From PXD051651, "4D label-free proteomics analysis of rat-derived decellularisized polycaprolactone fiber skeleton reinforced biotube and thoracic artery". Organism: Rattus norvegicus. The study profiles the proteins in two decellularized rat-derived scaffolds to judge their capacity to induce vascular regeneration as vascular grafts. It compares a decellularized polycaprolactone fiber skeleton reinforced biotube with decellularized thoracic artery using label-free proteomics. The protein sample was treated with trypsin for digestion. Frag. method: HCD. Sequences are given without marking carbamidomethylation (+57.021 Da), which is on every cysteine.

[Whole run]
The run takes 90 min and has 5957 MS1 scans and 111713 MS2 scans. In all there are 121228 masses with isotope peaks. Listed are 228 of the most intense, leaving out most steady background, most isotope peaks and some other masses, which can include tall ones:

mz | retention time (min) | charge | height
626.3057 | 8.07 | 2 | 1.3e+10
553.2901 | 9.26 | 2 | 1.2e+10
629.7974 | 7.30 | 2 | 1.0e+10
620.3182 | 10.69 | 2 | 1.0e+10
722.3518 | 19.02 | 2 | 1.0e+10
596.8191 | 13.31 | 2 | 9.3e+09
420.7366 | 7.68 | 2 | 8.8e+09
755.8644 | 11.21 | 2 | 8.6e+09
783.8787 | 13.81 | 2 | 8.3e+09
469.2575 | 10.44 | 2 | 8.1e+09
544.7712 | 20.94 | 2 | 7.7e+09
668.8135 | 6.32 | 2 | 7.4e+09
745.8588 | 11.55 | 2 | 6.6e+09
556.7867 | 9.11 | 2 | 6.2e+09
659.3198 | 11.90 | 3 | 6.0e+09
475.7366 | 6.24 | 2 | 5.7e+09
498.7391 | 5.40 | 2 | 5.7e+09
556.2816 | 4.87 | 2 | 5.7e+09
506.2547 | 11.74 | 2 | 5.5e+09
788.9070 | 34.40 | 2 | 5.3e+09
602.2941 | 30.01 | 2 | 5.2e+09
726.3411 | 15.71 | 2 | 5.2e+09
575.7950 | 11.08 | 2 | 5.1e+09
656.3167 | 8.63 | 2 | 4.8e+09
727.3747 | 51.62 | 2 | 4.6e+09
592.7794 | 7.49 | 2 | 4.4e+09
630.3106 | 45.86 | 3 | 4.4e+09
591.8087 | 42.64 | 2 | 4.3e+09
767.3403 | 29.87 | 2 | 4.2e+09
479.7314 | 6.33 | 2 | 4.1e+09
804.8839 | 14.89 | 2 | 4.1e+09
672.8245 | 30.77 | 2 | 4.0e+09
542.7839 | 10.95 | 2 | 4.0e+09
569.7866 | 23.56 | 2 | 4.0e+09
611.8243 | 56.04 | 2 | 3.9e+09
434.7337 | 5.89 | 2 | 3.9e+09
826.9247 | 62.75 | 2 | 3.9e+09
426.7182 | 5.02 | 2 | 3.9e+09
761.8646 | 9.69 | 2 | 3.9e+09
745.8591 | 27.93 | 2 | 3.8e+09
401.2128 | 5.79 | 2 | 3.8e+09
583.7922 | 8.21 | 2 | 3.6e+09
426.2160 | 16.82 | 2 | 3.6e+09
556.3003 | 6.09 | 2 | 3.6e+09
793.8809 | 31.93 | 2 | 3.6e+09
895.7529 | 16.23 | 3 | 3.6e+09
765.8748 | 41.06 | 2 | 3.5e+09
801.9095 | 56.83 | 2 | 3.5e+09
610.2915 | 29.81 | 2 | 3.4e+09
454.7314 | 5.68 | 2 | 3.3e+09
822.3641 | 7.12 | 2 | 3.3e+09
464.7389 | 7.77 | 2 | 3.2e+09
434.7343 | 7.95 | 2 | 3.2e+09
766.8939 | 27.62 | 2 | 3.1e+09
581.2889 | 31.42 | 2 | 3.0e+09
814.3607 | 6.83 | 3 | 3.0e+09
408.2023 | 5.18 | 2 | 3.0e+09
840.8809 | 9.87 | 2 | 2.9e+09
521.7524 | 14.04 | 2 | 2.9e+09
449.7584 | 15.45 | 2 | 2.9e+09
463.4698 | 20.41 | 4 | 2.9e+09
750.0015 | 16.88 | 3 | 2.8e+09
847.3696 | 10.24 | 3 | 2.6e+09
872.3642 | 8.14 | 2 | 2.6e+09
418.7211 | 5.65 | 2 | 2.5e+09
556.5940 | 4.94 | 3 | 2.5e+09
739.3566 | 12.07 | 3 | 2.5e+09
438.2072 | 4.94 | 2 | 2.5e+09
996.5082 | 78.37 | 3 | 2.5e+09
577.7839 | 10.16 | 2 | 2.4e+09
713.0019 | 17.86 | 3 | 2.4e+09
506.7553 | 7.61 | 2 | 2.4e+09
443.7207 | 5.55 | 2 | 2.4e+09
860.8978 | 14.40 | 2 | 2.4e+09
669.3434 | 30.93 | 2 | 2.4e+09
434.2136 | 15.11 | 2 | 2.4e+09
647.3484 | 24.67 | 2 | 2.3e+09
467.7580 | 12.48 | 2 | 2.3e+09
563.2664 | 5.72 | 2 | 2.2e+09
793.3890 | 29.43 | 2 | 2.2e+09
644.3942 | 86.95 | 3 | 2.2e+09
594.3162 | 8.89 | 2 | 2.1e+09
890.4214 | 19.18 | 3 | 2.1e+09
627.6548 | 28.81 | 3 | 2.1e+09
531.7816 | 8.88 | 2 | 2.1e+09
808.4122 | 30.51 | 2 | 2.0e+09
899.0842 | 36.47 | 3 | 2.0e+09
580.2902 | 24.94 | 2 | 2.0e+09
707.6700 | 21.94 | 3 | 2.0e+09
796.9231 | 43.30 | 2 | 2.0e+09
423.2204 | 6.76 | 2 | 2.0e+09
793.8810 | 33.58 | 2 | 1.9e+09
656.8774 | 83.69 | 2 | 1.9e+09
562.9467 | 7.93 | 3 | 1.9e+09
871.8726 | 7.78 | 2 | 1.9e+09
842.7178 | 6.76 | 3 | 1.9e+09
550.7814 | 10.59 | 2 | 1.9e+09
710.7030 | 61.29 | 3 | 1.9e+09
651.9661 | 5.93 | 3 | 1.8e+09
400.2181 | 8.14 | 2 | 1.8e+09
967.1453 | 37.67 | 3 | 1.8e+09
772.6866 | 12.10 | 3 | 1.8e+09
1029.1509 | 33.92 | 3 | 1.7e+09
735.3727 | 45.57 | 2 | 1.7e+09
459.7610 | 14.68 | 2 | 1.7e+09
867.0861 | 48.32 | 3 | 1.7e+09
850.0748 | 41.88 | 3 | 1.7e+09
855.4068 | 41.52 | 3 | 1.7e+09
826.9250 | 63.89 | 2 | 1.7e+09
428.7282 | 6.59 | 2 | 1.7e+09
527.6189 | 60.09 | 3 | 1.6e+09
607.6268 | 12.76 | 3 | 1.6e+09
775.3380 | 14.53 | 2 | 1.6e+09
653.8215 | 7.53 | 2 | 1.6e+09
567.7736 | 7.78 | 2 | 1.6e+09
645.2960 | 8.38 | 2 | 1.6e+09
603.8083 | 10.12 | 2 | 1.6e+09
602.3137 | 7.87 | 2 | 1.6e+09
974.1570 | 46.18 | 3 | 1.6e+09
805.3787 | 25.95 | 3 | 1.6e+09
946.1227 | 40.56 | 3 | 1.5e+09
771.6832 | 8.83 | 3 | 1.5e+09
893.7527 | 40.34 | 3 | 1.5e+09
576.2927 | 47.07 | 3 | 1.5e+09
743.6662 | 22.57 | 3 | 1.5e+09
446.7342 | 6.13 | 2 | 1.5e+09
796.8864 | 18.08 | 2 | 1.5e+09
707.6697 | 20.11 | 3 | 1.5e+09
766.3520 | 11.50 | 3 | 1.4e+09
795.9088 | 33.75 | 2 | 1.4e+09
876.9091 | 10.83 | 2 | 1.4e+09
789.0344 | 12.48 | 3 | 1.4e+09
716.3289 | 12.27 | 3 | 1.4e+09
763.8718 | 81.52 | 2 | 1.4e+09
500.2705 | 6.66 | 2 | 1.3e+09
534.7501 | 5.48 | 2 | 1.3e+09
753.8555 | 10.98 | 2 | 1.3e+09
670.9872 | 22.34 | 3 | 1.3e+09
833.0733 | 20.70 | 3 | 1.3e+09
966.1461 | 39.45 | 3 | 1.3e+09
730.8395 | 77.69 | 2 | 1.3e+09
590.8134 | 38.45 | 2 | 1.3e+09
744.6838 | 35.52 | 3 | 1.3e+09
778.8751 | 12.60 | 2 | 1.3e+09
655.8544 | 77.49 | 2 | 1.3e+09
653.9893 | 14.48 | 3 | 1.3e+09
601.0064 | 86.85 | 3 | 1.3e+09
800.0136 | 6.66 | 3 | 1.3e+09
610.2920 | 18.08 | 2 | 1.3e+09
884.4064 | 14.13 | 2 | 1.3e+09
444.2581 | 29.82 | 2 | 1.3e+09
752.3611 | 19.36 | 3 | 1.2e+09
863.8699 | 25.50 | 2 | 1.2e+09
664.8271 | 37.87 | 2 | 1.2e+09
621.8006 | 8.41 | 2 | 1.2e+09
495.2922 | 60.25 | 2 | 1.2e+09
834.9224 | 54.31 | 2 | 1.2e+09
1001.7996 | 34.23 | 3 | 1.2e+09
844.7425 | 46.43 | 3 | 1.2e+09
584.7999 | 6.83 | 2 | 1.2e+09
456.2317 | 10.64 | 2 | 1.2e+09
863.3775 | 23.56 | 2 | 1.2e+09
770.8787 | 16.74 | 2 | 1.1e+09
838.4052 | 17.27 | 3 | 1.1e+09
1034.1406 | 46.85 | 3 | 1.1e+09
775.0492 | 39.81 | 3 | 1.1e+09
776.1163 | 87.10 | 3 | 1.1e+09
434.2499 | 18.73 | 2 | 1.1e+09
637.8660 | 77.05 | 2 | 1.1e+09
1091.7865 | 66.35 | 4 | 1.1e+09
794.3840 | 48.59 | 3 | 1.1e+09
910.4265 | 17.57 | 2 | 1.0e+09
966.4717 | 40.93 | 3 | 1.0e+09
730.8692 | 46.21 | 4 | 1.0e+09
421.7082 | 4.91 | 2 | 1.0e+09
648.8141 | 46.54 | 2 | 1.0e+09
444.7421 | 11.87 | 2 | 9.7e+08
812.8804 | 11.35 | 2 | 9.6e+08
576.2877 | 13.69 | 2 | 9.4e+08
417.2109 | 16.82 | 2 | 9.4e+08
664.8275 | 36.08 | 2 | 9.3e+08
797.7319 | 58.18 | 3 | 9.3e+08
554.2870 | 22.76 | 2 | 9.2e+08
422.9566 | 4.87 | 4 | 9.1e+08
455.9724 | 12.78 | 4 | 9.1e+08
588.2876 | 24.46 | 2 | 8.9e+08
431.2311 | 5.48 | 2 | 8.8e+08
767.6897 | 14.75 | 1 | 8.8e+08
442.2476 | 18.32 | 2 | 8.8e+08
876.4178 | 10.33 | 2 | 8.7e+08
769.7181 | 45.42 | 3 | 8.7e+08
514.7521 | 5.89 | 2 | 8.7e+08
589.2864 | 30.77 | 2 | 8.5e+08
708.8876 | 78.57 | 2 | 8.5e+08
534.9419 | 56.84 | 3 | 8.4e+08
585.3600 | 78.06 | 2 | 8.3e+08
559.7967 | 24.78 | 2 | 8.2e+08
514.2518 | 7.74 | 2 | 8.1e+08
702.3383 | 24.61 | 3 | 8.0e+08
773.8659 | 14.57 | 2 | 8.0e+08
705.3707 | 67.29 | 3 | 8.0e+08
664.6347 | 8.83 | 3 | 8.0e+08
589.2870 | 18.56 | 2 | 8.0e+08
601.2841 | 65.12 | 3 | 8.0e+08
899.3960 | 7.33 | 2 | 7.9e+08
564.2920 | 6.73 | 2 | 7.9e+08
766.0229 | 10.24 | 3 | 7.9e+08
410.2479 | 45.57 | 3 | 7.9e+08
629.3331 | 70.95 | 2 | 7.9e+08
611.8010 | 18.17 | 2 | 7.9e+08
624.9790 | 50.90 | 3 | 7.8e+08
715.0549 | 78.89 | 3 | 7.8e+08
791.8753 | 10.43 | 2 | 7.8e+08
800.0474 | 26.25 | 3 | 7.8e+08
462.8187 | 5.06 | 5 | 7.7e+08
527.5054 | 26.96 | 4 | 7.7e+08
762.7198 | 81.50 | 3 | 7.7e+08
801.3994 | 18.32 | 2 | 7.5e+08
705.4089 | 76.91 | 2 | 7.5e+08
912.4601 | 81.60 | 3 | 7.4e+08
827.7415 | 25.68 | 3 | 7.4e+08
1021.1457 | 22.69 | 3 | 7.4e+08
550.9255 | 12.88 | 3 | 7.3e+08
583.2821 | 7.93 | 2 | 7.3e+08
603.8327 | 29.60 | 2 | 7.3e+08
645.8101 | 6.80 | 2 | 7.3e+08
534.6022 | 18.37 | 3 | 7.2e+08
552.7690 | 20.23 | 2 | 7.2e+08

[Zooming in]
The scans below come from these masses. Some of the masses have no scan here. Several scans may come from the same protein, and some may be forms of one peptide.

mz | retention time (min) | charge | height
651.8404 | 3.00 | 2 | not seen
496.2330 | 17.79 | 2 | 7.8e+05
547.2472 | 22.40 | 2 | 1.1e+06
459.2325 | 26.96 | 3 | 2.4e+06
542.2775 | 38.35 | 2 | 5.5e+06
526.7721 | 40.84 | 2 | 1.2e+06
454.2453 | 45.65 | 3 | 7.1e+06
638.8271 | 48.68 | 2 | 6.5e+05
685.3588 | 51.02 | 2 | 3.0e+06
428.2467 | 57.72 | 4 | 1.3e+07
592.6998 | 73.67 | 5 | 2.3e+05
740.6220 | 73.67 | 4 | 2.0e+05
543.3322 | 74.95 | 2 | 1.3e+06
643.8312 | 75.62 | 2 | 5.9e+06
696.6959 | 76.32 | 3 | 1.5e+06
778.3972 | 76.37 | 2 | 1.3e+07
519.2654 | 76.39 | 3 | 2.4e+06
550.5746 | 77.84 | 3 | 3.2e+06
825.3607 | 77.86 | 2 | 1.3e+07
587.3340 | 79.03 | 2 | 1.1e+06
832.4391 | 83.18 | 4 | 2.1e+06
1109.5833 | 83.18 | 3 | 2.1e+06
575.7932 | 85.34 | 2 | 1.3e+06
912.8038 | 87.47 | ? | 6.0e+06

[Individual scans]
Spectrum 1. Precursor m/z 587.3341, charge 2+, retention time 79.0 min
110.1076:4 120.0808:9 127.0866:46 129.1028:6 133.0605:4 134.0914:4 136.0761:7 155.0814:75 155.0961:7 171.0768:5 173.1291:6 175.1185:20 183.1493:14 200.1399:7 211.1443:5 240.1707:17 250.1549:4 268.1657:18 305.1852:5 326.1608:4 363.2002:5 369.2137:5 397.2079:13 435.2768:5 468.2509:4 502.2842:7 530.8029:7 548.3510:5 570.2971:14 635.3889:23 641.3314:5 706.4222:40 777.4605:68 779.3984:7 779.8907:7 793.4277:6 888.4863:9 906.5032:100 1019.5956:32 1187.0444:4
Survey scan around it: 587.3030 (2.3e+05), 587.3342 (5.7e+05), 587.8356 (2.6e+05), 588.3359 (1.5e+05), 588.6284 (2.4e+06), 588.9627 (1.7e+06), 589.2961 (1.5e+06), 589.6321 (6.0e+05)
Interpretation: GPIEAASLFLR
Confidence: secure
Close rivals: none found
Ion assignments:
175.12	y1
435.28	y3
548.35	y4
635.39	y5
706.42	y6
777.46	y7
906.50	y8
1019.60	y9
155.08	b2
268.17	b3
397.21	b4
468.25	b5
888.49	y8-H2O
250.15	b3-H2O
127.09	a2
240.17	a3
369.21	a4
183.15	internal-PI-CO
211.14	internal-PI
120.08	Imm-F

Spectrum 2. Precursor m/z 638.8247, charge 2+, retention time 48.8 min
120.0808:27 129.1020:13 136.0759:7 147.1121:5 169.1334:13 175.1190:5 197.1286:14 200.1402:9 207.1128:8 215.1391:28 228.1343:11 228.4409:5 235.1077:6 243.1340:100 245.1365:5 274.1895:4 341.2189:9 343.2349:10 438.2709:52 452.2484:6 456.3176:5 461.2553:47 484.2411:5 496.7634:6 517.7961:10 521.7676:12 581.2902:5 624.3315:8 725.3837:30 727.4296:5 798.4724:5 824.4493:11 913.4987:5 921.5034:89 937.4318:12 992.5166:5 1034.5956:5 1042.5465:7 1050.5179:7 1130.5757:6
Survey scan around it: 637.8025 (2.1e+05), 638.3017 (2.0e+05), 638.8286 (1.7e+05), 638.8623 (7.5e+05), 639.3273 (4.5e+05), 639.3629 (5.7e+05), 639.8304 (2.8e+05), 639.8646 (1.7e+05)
Interpretation: FSEDADGVLPVK
Confidence: secure
Close rivals: none found
Ion assignments:
147.11	y1
343.23	y3
456.32	y4
727.43	y7
798.47	y8
913.50	y9
1042.55	y10
521.77	y10 2+
235.11	b2
129.10	y1-H2O
207.11	a2
120.08	Imm-F
Probable second peptide in the scan: LEIPVTGEPPPK, charge 2, m/z 638.86; its peaks: b2 243.13, y3 341.22, y4 438.27, y6 624.33, y7 725.38, y8 824.45, y9 921.50

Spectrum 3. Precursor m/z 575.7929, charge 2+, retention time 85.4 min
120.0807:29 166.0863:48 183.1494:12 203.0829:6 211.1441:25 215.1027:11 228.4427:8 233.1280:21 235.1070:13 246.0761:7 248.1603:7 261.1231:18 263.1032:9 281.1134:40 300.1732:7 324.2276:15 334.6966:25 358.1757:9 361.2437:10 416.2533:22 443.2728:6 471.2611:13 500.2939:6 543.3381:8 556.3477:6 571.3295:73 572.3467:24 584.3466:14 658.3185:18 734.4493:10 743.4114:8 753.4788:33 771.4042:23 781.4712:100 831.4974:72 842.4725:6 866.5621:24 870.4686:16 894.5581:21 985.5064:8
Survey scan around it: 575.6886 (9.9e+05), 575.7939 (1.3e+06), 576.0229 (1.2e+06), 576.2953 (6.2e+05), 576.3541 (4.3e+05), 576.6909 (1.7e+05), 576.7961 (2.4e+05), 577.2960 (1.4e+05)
Interpretation: KDDIWLVDF
Confidence: secure
Close rivals: none found
Ion assignments:
166.09	y1
281.11	y2
658.32	b5
771.40	b6
870.47	b7
985.51	b8
263.10	y2-H2O
743.41	a6
842.47	a7
120.08	Imm-F

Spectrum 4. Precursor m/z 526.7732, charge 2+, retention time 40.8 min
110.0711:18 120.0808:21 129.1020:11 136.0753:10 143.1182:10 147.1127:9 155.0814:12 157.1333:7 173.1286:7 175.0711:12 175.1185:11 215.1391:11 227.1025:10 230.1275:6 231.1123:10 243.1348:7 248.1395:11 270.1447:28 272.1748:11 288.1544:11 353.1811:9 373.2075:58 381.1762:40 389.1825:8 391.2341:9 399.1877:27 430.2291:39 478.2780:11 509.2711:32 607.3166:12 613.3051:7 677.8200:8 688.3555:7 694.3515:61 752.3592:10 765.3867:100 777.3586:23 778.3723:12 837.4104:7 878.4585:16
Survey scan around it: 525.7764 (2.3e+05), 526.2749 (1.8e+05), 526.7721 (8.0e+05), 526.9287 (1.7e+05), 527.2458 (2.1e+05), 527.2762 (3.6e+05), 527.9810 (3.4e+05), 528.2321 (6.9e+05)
Interpretation: SSIASEFGVR
Confidence: secure
Close rivals: none found
Ion assignments:
175.12	y1
478.28	y4
607.32	y5
694.35	y6
765.39	y7
878.46	y8
175.07	b2
288.15	b3
270.14	b3-H2O
120.08	Imm-F

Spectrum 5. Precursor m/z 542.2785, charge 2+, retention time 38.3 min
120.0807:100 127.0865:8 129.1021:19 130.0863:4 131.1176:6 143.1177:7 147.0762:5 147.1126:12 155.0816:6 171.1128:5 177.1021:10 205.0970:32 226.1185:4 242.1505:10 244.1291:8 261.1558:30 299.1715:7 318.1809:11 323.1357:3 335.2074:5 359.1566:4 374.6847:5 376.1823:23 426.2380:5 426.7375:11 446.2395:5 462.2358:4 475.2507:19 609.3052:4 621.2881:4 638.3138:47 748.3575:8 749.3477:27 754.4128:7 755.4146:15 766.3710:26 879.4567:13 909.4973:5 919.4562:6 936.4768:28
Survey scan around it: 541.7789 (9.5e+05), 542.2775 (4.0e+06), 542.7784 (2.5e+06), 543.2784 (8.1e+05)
Interpretation: FGLQYVDNK
Confidence: secure
Close rivals: none found
Ion assignments:
147.11	y1
261.16	y2
376.18	y3
475.25	y4
638.31	y5
766.37	y6
879.46	y7
936.48	y8
205.10	b2
318.18	b3
446.24	b4
609.31	b5
129.10	y1-H2O
130.09	y1-NH3
244.13	y2-NH3
359.16	y3-NH3
621.29	y5-NH3
748.36	y6-H2O
749.35	y6-NH3
374.68	y6-H2O 2+
919.46	y8-NH3
177.10	a2
143.12	internal-GL-CO
171.11	internal-GL
242.15	internal-LQ
299.17	internal-GLQ
462.24	internal-GLQY
120.08	Imm-F

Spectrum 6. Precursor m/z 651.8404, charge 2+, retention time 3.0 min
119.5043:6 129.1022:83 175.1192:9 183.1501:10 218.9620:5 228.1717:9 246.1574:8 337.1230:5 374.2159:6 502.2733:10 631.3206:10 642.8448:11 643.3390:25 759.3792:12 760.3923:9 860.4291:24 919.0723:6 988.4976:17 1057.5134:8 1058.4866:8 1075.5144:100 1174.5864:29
Interpretation: KVSQTQEQQAR
Confidence: secure
Close rivals: none found
Ion assignments:
175.12	y1
246.16	y2
374.22	y3
502.27	y4
631.32	y5
759.38	y6
860.43	y7
988.50	y8
1075.51	y9
1174.59	y10
228.17	b2
1057.51	b9
1058.49	y9-NH3
642.84	p-H2O 2+
643.34	p-NH3 2+

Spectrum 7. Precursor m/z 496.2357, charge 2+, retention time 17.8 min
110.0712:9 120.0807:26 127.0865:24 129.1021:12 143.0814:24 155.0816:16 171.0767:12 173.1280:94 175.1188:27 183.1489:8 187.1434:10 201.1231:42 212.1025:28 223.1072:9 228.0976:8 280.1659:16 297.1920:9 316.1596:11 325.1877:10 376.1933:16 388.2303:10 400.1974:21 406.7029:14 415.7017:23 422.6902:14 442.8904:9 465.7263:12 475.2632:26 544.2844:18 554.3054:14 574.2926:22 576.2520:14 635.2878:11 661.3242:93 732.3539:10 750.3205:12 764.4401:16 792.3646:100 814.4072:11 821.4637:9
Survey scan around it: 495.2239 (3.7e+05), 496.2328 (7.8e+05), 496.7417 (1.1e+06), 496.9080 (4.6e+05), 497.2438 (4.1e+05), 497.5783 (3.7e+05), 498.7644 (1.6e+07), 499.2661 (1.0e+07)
Interpretation: AAGMVNDASR
Confidence: uncertain
Close rivals: none found
Ion assignments:
175.12	y1
661.32	y6
792.36	y7
143.08	b2
316.16	y3-NH3

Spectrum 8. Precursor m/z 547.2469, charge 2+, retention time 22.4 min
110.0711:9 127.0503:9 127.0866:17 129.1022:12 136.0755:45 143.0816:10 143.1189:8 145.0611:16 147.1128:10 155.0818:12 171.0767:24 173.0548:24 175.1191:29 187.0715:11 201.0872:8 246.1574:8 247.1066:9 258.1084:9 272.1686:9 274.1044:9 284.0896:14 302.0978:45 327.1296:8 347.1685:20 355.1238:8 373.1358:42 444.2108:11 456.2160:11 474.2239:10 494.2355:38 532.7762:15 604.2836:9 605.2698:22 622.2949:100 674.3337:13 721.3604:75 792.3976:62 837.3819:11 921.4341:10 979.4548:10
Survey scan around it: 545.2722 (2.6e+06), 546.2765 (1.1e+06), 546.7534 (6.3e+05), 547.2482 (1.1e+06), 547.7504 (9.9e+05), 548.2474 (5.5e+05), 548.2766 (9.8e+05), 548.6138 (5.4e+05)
Interpretation: N[+0.9840]GEAVQFGDR
Confidence: secure
Close rivals: none found
Ion assignments:
175.12	y1
347.17	y3
494.24	y4
622.29	y5
721.36	y6
792.40	y7
921.43	y8
173.05	b2
302.10	b3
373.14	b4
604.28	y5-H2O
605.27	y5-NH3
284.09	b3-H2O
355.12	b4-H2O
145.06	a2
274.10	a3
187.07	internal-GE
201.09	internal-EA
258.11	internal-GEA

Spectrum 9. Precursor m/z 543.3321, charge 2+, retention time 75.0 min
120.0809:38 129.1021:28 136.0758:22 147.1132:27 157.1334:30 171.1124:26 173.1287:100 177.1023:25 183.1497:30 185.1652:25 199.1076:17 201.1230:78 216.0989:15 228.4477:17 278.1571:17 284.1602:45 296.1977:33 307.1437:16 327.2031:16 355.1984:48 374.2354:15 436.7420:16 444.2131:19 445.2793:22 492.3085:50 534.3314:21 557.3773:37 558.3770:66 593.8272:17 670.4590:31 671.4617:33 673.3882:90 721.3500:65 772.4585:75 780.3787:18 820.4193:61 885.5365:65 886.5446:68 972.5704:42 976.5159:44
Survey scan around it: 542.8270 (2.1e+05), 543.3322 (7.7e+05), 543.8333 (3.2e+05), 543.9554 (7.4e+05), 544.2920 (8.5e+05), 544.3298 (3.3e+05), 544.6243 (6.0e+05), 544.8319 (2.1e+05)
Interpretation: LSLVDLAQVK
Confidence: secure
Close rivals: none found
Ion assignments:
147.11	y1
374.24	y3
445.28	y4
673.39	y6
772.46	y7
885.54	y8
972.57	y9
201.12	b2
129.10	y1-H2O
296.20	b3-H2O
173.13	a2
534.33	p-H2O 2+
886.54	y8 iso1

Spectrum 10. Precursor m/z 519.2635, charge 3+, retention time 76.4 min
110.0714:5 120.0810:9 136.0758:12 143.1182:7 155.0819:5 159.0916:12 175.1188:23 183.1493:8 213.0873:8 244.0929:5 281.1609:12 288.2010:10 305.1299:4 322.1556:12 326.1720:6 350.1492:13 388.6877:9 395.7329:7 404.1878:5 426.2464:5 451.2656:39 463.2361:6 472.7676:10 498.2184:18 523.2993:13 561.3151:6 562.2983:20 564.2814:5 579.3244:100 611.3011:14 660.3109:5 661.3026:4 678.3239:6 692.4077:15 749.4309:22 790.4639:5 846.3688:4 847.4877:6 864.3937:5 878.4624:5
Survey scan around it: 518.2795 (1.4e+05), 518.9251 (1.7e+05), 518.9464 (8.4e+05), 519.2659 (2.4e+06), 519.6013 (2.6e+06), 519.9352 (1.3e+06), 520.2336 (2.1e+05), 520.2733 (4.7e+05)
Interpretation: WYLTNEGIQYLR
Confidence: probable
Close rivals: none found
Ion assignments:
175.12	y1
288.20	y2
451.27	y3
579.32	y4
692.41	y5
749.43	y6
350.15	b2
463.24	b3
564.28	b4
678.32	b5
864.39	b7
561.32	y4-H2O
562.30	y4-NH3
660.31	b5-H2O
661.30	b5-NH3
322.16	a2
244.09	internal-NE
136.08	Imm-Y
159.09	Imm-W

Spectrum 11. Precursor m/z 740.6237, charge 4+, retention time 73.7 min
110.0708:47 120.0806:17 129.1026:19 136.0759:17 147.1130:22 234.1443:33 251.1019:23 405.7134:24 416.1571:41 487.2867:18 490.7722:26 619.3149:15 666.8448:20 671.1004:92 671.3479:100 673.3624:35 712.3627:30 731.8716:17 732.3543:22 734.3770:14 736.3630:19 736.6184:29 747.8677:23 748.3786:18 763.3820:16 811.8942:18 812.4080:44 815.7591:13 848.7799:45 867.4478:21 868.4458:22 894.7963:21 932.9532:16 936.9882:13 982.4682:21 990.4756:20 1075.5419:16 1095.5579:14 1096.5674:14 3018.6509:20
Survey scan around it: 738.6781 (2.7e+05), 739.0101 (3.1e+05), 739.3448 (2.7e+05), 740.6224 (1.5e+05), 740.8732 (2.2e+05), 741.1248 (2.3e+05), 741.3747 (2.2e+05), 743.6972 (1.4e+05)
Interpretation: DYHVERPLLNQEQLEDLGHWGPVSK
Confidence: secure
Close rivals: none found
Ion assignments:
147.11	y1
234.14	y2
487.29	y5
673.36	y6
405.71	y7 2+
867.45	y8
490.77	y9 2+
1095.56	y10
815.76	y21 3+
848.78	y22 3+
671.10	y23 4+
416.16	b3
619.31	b10 2+
747.87	b12 2+
811.89	b13 2+
868.45	b14 2+
932.95	b15 2+
990.48	b16 2+
1075.54	b18 2+
129.10	y1-H2O
251.10	a2
736.36	p-NH3 4+
110.07	Imm-H
136.08	Imm-Y
671.35	y23 4+ iso1
736.62	p-NH3 4+ iso1
1096.57	y10 iso1

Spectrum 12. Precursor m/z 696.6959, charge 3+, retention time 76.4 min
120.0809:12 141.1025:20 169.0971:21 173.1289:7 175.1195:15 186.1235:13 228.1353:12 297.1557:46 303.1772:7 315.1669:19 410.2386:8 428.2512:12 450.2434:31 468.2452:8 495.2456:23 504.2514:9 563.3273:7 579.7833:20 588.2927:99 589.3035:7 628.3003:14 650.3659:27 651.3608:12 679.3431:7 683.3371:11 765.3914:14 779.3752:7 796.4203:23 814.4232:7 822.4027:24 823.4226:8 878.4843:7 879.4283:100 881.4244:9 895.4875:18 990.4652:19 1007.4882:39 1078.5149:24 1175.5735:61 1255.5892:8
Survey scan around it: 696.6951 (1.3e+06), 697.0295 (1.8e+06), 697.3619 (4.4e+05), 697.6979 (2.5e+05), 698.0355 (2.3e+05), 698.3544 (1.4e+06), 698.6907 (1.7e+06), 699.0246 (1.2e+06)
Interpretation: INSILDGTVPAQGGDSIFQR
Confidence: secure
Close rivals: none found
Ion assignments:
175.12	y1
303.18	y2
450.24	y3
563.33	y4
650.37	y5
765.39	y6
822.40	y7
879.43	y8
1007.49	y9
504.25	y9 2+
1078.51	y10
1175.57	y11
588.29	y11 2+
228.14	b2
315.17	b3
428.25	b4
814.42	b8
990.47	y9-NH3
495.25	y9-H2O 2+
579.78	y11-NH3 2+
679.34	y13-H2O 2+
297.16	b3-H2O
410.24	b4-H2O
796.42	b8-H2O
895.49	b9-H2O
141.10	internal-PA-CO
169.10	internal-PA
120.08	Imm-F

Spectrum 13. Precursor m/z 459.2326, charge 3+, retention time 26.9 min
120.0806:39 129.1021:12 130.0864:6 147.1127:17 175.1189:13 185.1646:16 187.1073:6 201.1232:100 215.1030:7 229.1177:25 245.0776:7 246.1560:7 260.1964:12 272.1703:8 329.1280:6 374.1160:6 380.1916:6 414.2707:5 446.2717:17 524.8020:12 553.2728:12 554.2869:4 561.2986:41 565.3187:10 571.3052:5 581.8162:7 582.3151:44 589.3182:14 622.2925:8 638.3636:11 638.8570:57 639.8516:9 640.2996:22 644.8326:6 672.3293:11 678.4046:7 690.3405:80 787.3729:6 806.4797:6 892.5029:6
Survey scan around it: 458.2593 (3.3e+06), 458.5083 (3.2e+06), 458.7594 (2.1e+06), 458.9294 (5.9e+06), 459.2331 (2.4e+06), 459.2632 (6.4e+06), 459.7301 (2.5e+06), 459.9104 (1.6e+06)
Interpretation: SPRPDSFEAEIK
Confidence: secure
Close rivals: none found
Ion assignments:
147.11	y1
260.20	y2
589.32	y5
644.83	y11 2+
553.27	b5
640.30	b6
787.37	b7
129.10	y1-H2O
130.09	y1-NH3
571.31	y5-H2O
622.29	b6-H2O
120.08	Imm-F

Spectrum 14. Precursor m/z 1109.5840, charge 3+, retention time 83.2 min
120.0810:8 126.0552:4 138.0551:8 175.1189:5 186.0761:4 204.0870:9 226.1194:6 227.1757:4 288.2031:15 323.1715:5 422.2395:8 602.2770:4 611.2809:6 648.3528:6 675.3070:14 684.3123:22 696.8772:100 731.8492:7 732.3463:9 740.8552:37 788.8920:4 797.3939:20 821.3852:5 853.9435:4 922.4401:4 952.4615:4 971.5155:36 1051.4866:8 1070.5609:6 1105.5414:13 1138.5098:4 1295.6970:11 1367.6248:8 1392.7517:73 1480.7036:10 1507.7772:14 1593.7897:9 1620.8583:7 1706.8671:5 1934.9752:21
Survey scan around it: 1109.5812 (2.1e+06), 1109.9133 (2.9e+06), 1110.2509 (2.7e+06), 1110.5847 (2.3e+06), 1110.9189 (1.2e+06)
Interpretation: AANLHGEQTESTQLLILDPPQVPTQLEDIR
Confidence: probable
Close rivals: none found
Ion assignments:
175.12	y1
288.20	y2
971.52	y8
1295.70	y11
648.35	y11 2+
1392.75	y12
696.88	y12 2+
1507.78	y13
1620.86	y14
821.39	b8
922.44	b9
1051.49	b10
1138.51	b11
1367.62	b13
684.31	b13 2+
1480.70	b14
740.86	b14 2+
1593.79	b15
797.39	b15 2+
1706.87	b16
853.94	b16 2+
1934.98	b18
611.28	b12-H2O 2+
675.31	b13-H2O 2+
731.85	b14-H2O 2+
732.35	b14-NH3 2+
788.89	b15-NH3 2+
226.12	internal-PQ
227.18	internal-LL
323.17	internal-PPQ
422.24	internal-PPQV

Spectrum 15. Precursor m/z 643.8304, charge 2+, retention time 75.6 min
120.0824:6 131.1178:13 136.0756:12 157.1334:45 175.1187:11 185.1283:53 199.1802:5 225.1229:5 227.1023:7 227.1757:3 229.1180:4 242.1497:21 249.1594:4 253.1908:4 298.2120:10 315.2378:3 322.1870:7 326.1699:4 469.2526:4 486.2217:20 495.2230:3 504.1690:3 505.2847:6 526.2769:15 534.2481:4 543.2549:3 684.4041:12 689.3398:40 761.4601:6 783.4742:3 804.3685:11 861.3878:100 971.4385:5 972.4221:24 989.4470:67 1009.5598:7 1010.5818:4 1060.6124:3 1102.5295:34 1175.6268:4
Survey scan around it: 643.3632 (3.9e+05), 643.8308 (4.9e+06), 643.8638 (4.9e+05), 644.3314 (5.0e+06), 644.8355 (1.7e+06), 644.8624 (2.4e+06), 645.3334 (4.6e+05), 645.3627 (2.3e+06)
Interpretation: ALLQGDYGFFR
Confidence: secure
Close rivals: none found
Ion assignments:
175.12	y1
322.19	y2
469.25	y3
526.28	y4
689.34	y5
804.37	y6
861.39	y7
989.45	y8
495.22	y8 2+
1102.53	y9
185.13	b2
298.21	b3
971.44	y8-H2O
972.42	y8-NH3
486.22	y8-H2O 2+
543.25	y9-NH3 2+
157.13	a2
199.18	internal-LL-CO
227.18	internal-LL
242.15	internal-LQ
120.08	Imm-F
136.08	Imm-Y

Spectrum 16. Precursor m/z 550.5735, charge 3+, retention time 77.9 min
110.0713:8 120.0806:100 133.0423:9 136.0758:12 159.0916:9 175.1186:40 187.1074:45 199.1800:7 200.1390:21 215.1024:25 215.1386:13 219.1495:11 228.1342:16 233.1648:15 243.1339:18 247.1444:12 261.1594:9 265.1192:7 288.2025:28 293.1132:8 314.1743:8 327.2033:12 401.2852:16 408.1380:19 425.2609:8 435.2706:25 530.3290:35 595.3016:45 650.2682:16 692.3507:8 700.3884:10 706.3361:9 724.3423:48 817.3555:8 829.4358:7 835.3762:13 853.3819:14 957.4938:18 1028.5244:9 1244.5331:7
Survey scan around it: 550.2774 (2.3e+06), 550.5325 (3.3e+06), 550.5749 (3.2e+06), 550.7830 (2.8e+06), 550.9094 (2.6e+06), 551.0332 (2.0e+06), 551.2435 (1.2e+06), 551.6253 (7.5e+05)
Interpretation: IEYEDFEECFLR
Confidence: probable
Close rivals: none found
Ion assignments:
175.12	y1
288.20	y2
435.27	y3
595.30	y4
724.34	y5
853.38	y6
1244.53	y9
243.13	b2
650.27	b5
706.34	y5-H2O
835.38	y6-H2O
215.14	a2
233.16	internal-FL-CO
261.16	internal-FL
265.12	internal-EY-CO
293.11	internal-EY
408.14	internal-YED
120.08	Imm-F
133.04	Imm-C(cam)
136.08	Imm-Y

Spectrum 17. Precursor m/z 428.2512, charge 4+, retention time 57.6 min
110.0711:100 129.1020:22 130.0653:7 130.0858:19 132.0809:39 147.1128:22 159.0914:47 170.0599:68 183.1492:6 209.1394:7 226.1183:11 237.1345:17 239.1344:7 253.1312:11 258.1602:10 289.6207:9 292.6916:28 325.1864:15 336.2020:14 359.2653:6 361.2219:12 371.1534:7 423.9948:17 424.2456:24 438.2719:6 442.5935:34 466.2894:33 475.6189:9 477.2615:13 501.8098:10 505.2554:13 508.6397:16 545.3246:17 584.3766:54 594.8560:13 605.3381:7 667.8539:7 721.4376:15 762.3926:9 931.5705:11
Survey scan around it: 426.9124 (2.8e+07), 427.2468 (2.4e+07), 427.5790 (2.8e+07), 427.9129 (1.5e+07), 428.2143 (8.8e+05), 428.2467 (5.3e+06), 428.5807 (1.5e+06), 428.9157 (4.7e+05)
Interpretation: WVVHVSAPIHPQVLK
Confidence: secure
Close rivals: none found
Ion assignments:
147.11	y1
359.27	y3
584.38	y5
292.69	y5 2+
721.44	y6
361.22	y6 2+
931.57	y8
466.29	y8 2+
501.81	y9 2+
545.32	y10 2+
594.86	y11 2+
442.59	y12 3+
475.62	y13 3+
508.64	y14 3+
129.10	y1-H2O
130.09	y1-NH3
667.85	b12-NH3 2+
258.16	a2
423.99	p-NH3 4+
209.14	internal-VH-CO
226.12	internal-PQ
237.13	internal-VH
325.19	internal-PQV
336.20	internal-VVH
438.27	internal-PQVL
110.07	Imm-H
159.09	Imm-W
424.25	p-NH3 4+ iso1

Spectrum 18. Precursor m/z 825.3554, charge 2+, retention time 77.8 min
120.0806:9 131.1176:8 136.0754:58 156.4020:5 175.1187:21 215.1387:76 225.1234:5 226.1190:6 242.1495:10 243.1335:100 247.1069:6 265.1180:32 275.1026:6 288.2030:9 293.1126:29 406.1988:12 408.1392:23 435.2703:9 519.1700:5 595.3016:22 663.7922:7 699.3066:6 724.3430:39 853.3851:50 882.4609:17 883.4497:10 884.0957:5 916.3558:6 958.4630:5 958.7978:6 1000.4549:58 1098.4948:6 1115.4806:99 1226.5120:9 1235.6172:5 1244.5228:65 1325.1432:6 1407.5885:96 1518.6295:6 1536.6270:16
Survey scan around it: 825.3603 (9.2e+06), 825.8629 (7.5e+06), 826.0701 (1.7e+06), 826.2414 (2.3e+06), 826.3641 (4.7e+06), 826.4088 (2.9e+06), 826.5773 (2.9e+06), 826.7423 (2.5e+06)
The same neutral mass as scan 16, in a different charge state and at about the same time. The peaks in common include that scan's b2, y1, y2, y3, y4, y5, y6 and y9.
Interpretation: IEYEDFEECFLR
Confidence: probable
Close rivals: none found
Ion assignments:
175.12	y1
288.20	y2
435.27	y3
595.30	y4
724.34	y5
853.39	y6
1000.45	y7
1115.48	y8
1244.52	y9
1407.59	y10
1536.63	y11
243.13	b2
406.20	b3
1226.51	y9-H2O
1518.63	y11-H2O
225.12	b2-H2O
215.14	a2
265.12	internal-EY-CO
275.10	internal-EY-H2O
293.11	internal-EY
408.14	internal-YED
120.08	Imm-F
136.08	Imm-Y

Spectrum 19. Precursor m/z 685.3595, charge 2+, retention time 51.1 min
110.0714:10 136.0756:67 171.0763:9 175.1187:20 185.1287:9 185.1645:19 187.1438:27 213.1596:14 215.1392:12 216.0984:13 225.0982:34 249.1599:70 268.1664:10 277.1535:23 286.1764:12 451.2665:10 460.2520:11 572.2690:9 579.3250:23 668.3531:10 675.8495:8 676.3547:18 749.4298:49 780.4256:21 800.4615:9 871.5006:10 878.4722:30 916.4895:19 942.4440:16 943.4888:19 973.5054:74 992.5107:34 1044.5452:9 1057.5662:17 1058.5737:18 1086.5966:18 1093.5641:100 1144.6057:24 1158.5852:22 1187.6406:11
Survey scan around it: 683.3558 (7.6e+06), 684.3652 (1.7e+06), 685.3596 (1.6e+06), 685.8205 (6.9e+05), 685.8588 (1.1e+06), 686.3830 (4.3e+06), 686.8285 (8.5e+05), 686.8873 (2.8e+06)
Relative to scan 10, this peptide measures about 186.06 Da lighter. Recurring here: that scan's y1, y3, y4 and y6.
Interpretation: YLTNEGIQYLR
Confidence: secure
Close rivals: none found
Ion assignments:
175.12	y1
451.27	y3
579.33	y4
749.43	y6
878.47	y7
992.51	y8
1093.56	y9
277.15	b2
249.16	a2
676.35	p-H2O 2+
187.14	internal-LT-CO
215.14	internal-LT
216.10	internal-TN
136.08	Imm-Y

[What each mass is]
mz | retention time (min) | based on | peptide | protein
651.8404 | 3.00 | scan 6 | KVSQTQEQQAR | Bst2
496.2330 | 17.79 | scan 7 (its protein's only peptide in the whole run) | AAGMVNDASR (uncertain) | Mtbp, if the peptide is right (rests on one peptide)
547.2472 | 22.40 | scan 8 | N[+0.9840]GEAVQFGDR | Adamtsl1
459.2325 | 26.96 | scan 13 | SPRPDSFEAEIK | Rab3gap2
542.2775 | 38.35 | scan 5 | FGLQYVDNK | Ezr
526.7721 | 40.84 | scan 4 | SSIASEFGVR | Tmx3
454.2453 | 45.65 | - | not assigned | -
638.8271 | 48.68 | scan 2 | FSEDADGVLPVK | Rab3gap2
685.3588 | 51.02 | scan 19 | YLTNEGIQYLR | Rps10
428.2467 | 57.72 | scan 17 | WVVHVSAPIHPQVLK | RIKEN cDNA 2510039O18 gene like (A0A8I5ZM35)
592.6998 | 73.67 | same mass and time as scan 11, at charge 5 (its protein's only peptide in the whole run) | DYHVERPLLNQEQLEDLGHWGPVSK | Slc26a6 (rests on one peptide)
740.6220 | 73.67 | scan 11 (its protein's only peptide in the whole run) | DYHVERPLLNQEQLEDLGHWGPVSK | Slc26a6 (rests on one peptide)
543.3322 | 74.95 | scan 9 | LSLVDLAQVK | Slc12a9
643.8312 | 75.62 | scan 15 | ALLQGDYGFFR | Slc12a9
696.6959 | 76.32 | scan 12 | INSILDGTVPAQGGDSIFQR | Tmx3
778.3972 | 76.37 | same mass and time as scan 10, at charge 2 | WYLTNEGIQYLR | Rps10
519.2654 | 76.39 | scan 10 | WYLTNEGIQYLR | Rps10
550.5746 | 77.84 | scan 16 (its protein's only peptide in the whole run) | IEYEDFEECFLR | NADH dehydrogenase [ubiquinone] iron-sulfur protein 5 (A6IS32) (rests on one peptide)
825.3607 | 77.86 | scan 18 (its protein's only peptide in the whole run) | IEYEDFEECFLR | NADH dehydrogenase [ubiquinone] iron-sulfur protein 5 (A6IS32) (rests on one peptide)
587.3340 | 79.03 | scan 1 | GPIEAASLFLR | Rig1
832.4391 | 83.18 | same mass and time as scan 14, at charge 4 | AANLHGEQTESTQLLILDPPQVPTQLEDIR | Adamtsl1
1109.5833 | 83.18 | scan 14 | AANLHGEQTESTQLLILDPPQVPTQLEDIR | Adamtsl1
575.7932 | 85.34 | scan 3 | KDDIWLVDF | Tmx3
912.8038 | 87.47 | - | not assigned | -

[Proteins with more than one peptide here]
- Scans 2 and 13: 2 peptides of Rab3 GTPase-activating protein non-catalytic subunit (Rab3gap2, Q5U1Z0). These scans cover residues 566-577 and 698-709 of its 1386 residues.
- Scans 3, 4 and 12: 3 peptides of Protein disulfide-isomerase TMX3 (Tmx3, M0R402). These scans cover residues 57-65, 105-114 and 353-372 of its 470 residues.
- Scans 8 and 14: 2 peptides of ADAMTS-like protein 1 (Adamtsl1, F1LWA1). These scans cover residues 1265-1274 and 1403-1432 of its 1810 residues.
- Scans 9 and 15: 2 peptides of Solute carrier family 12 member 9 (Slc12a9, Q66HR0). These scans cover residues 327-337 and 586-595 of its 914 residues.
- Scans 10 and 19: 2 peptides of Small ribosomal subunit protein eS10 (Rps10, P63326). These scans cover residues 69-80 of its 165 residues.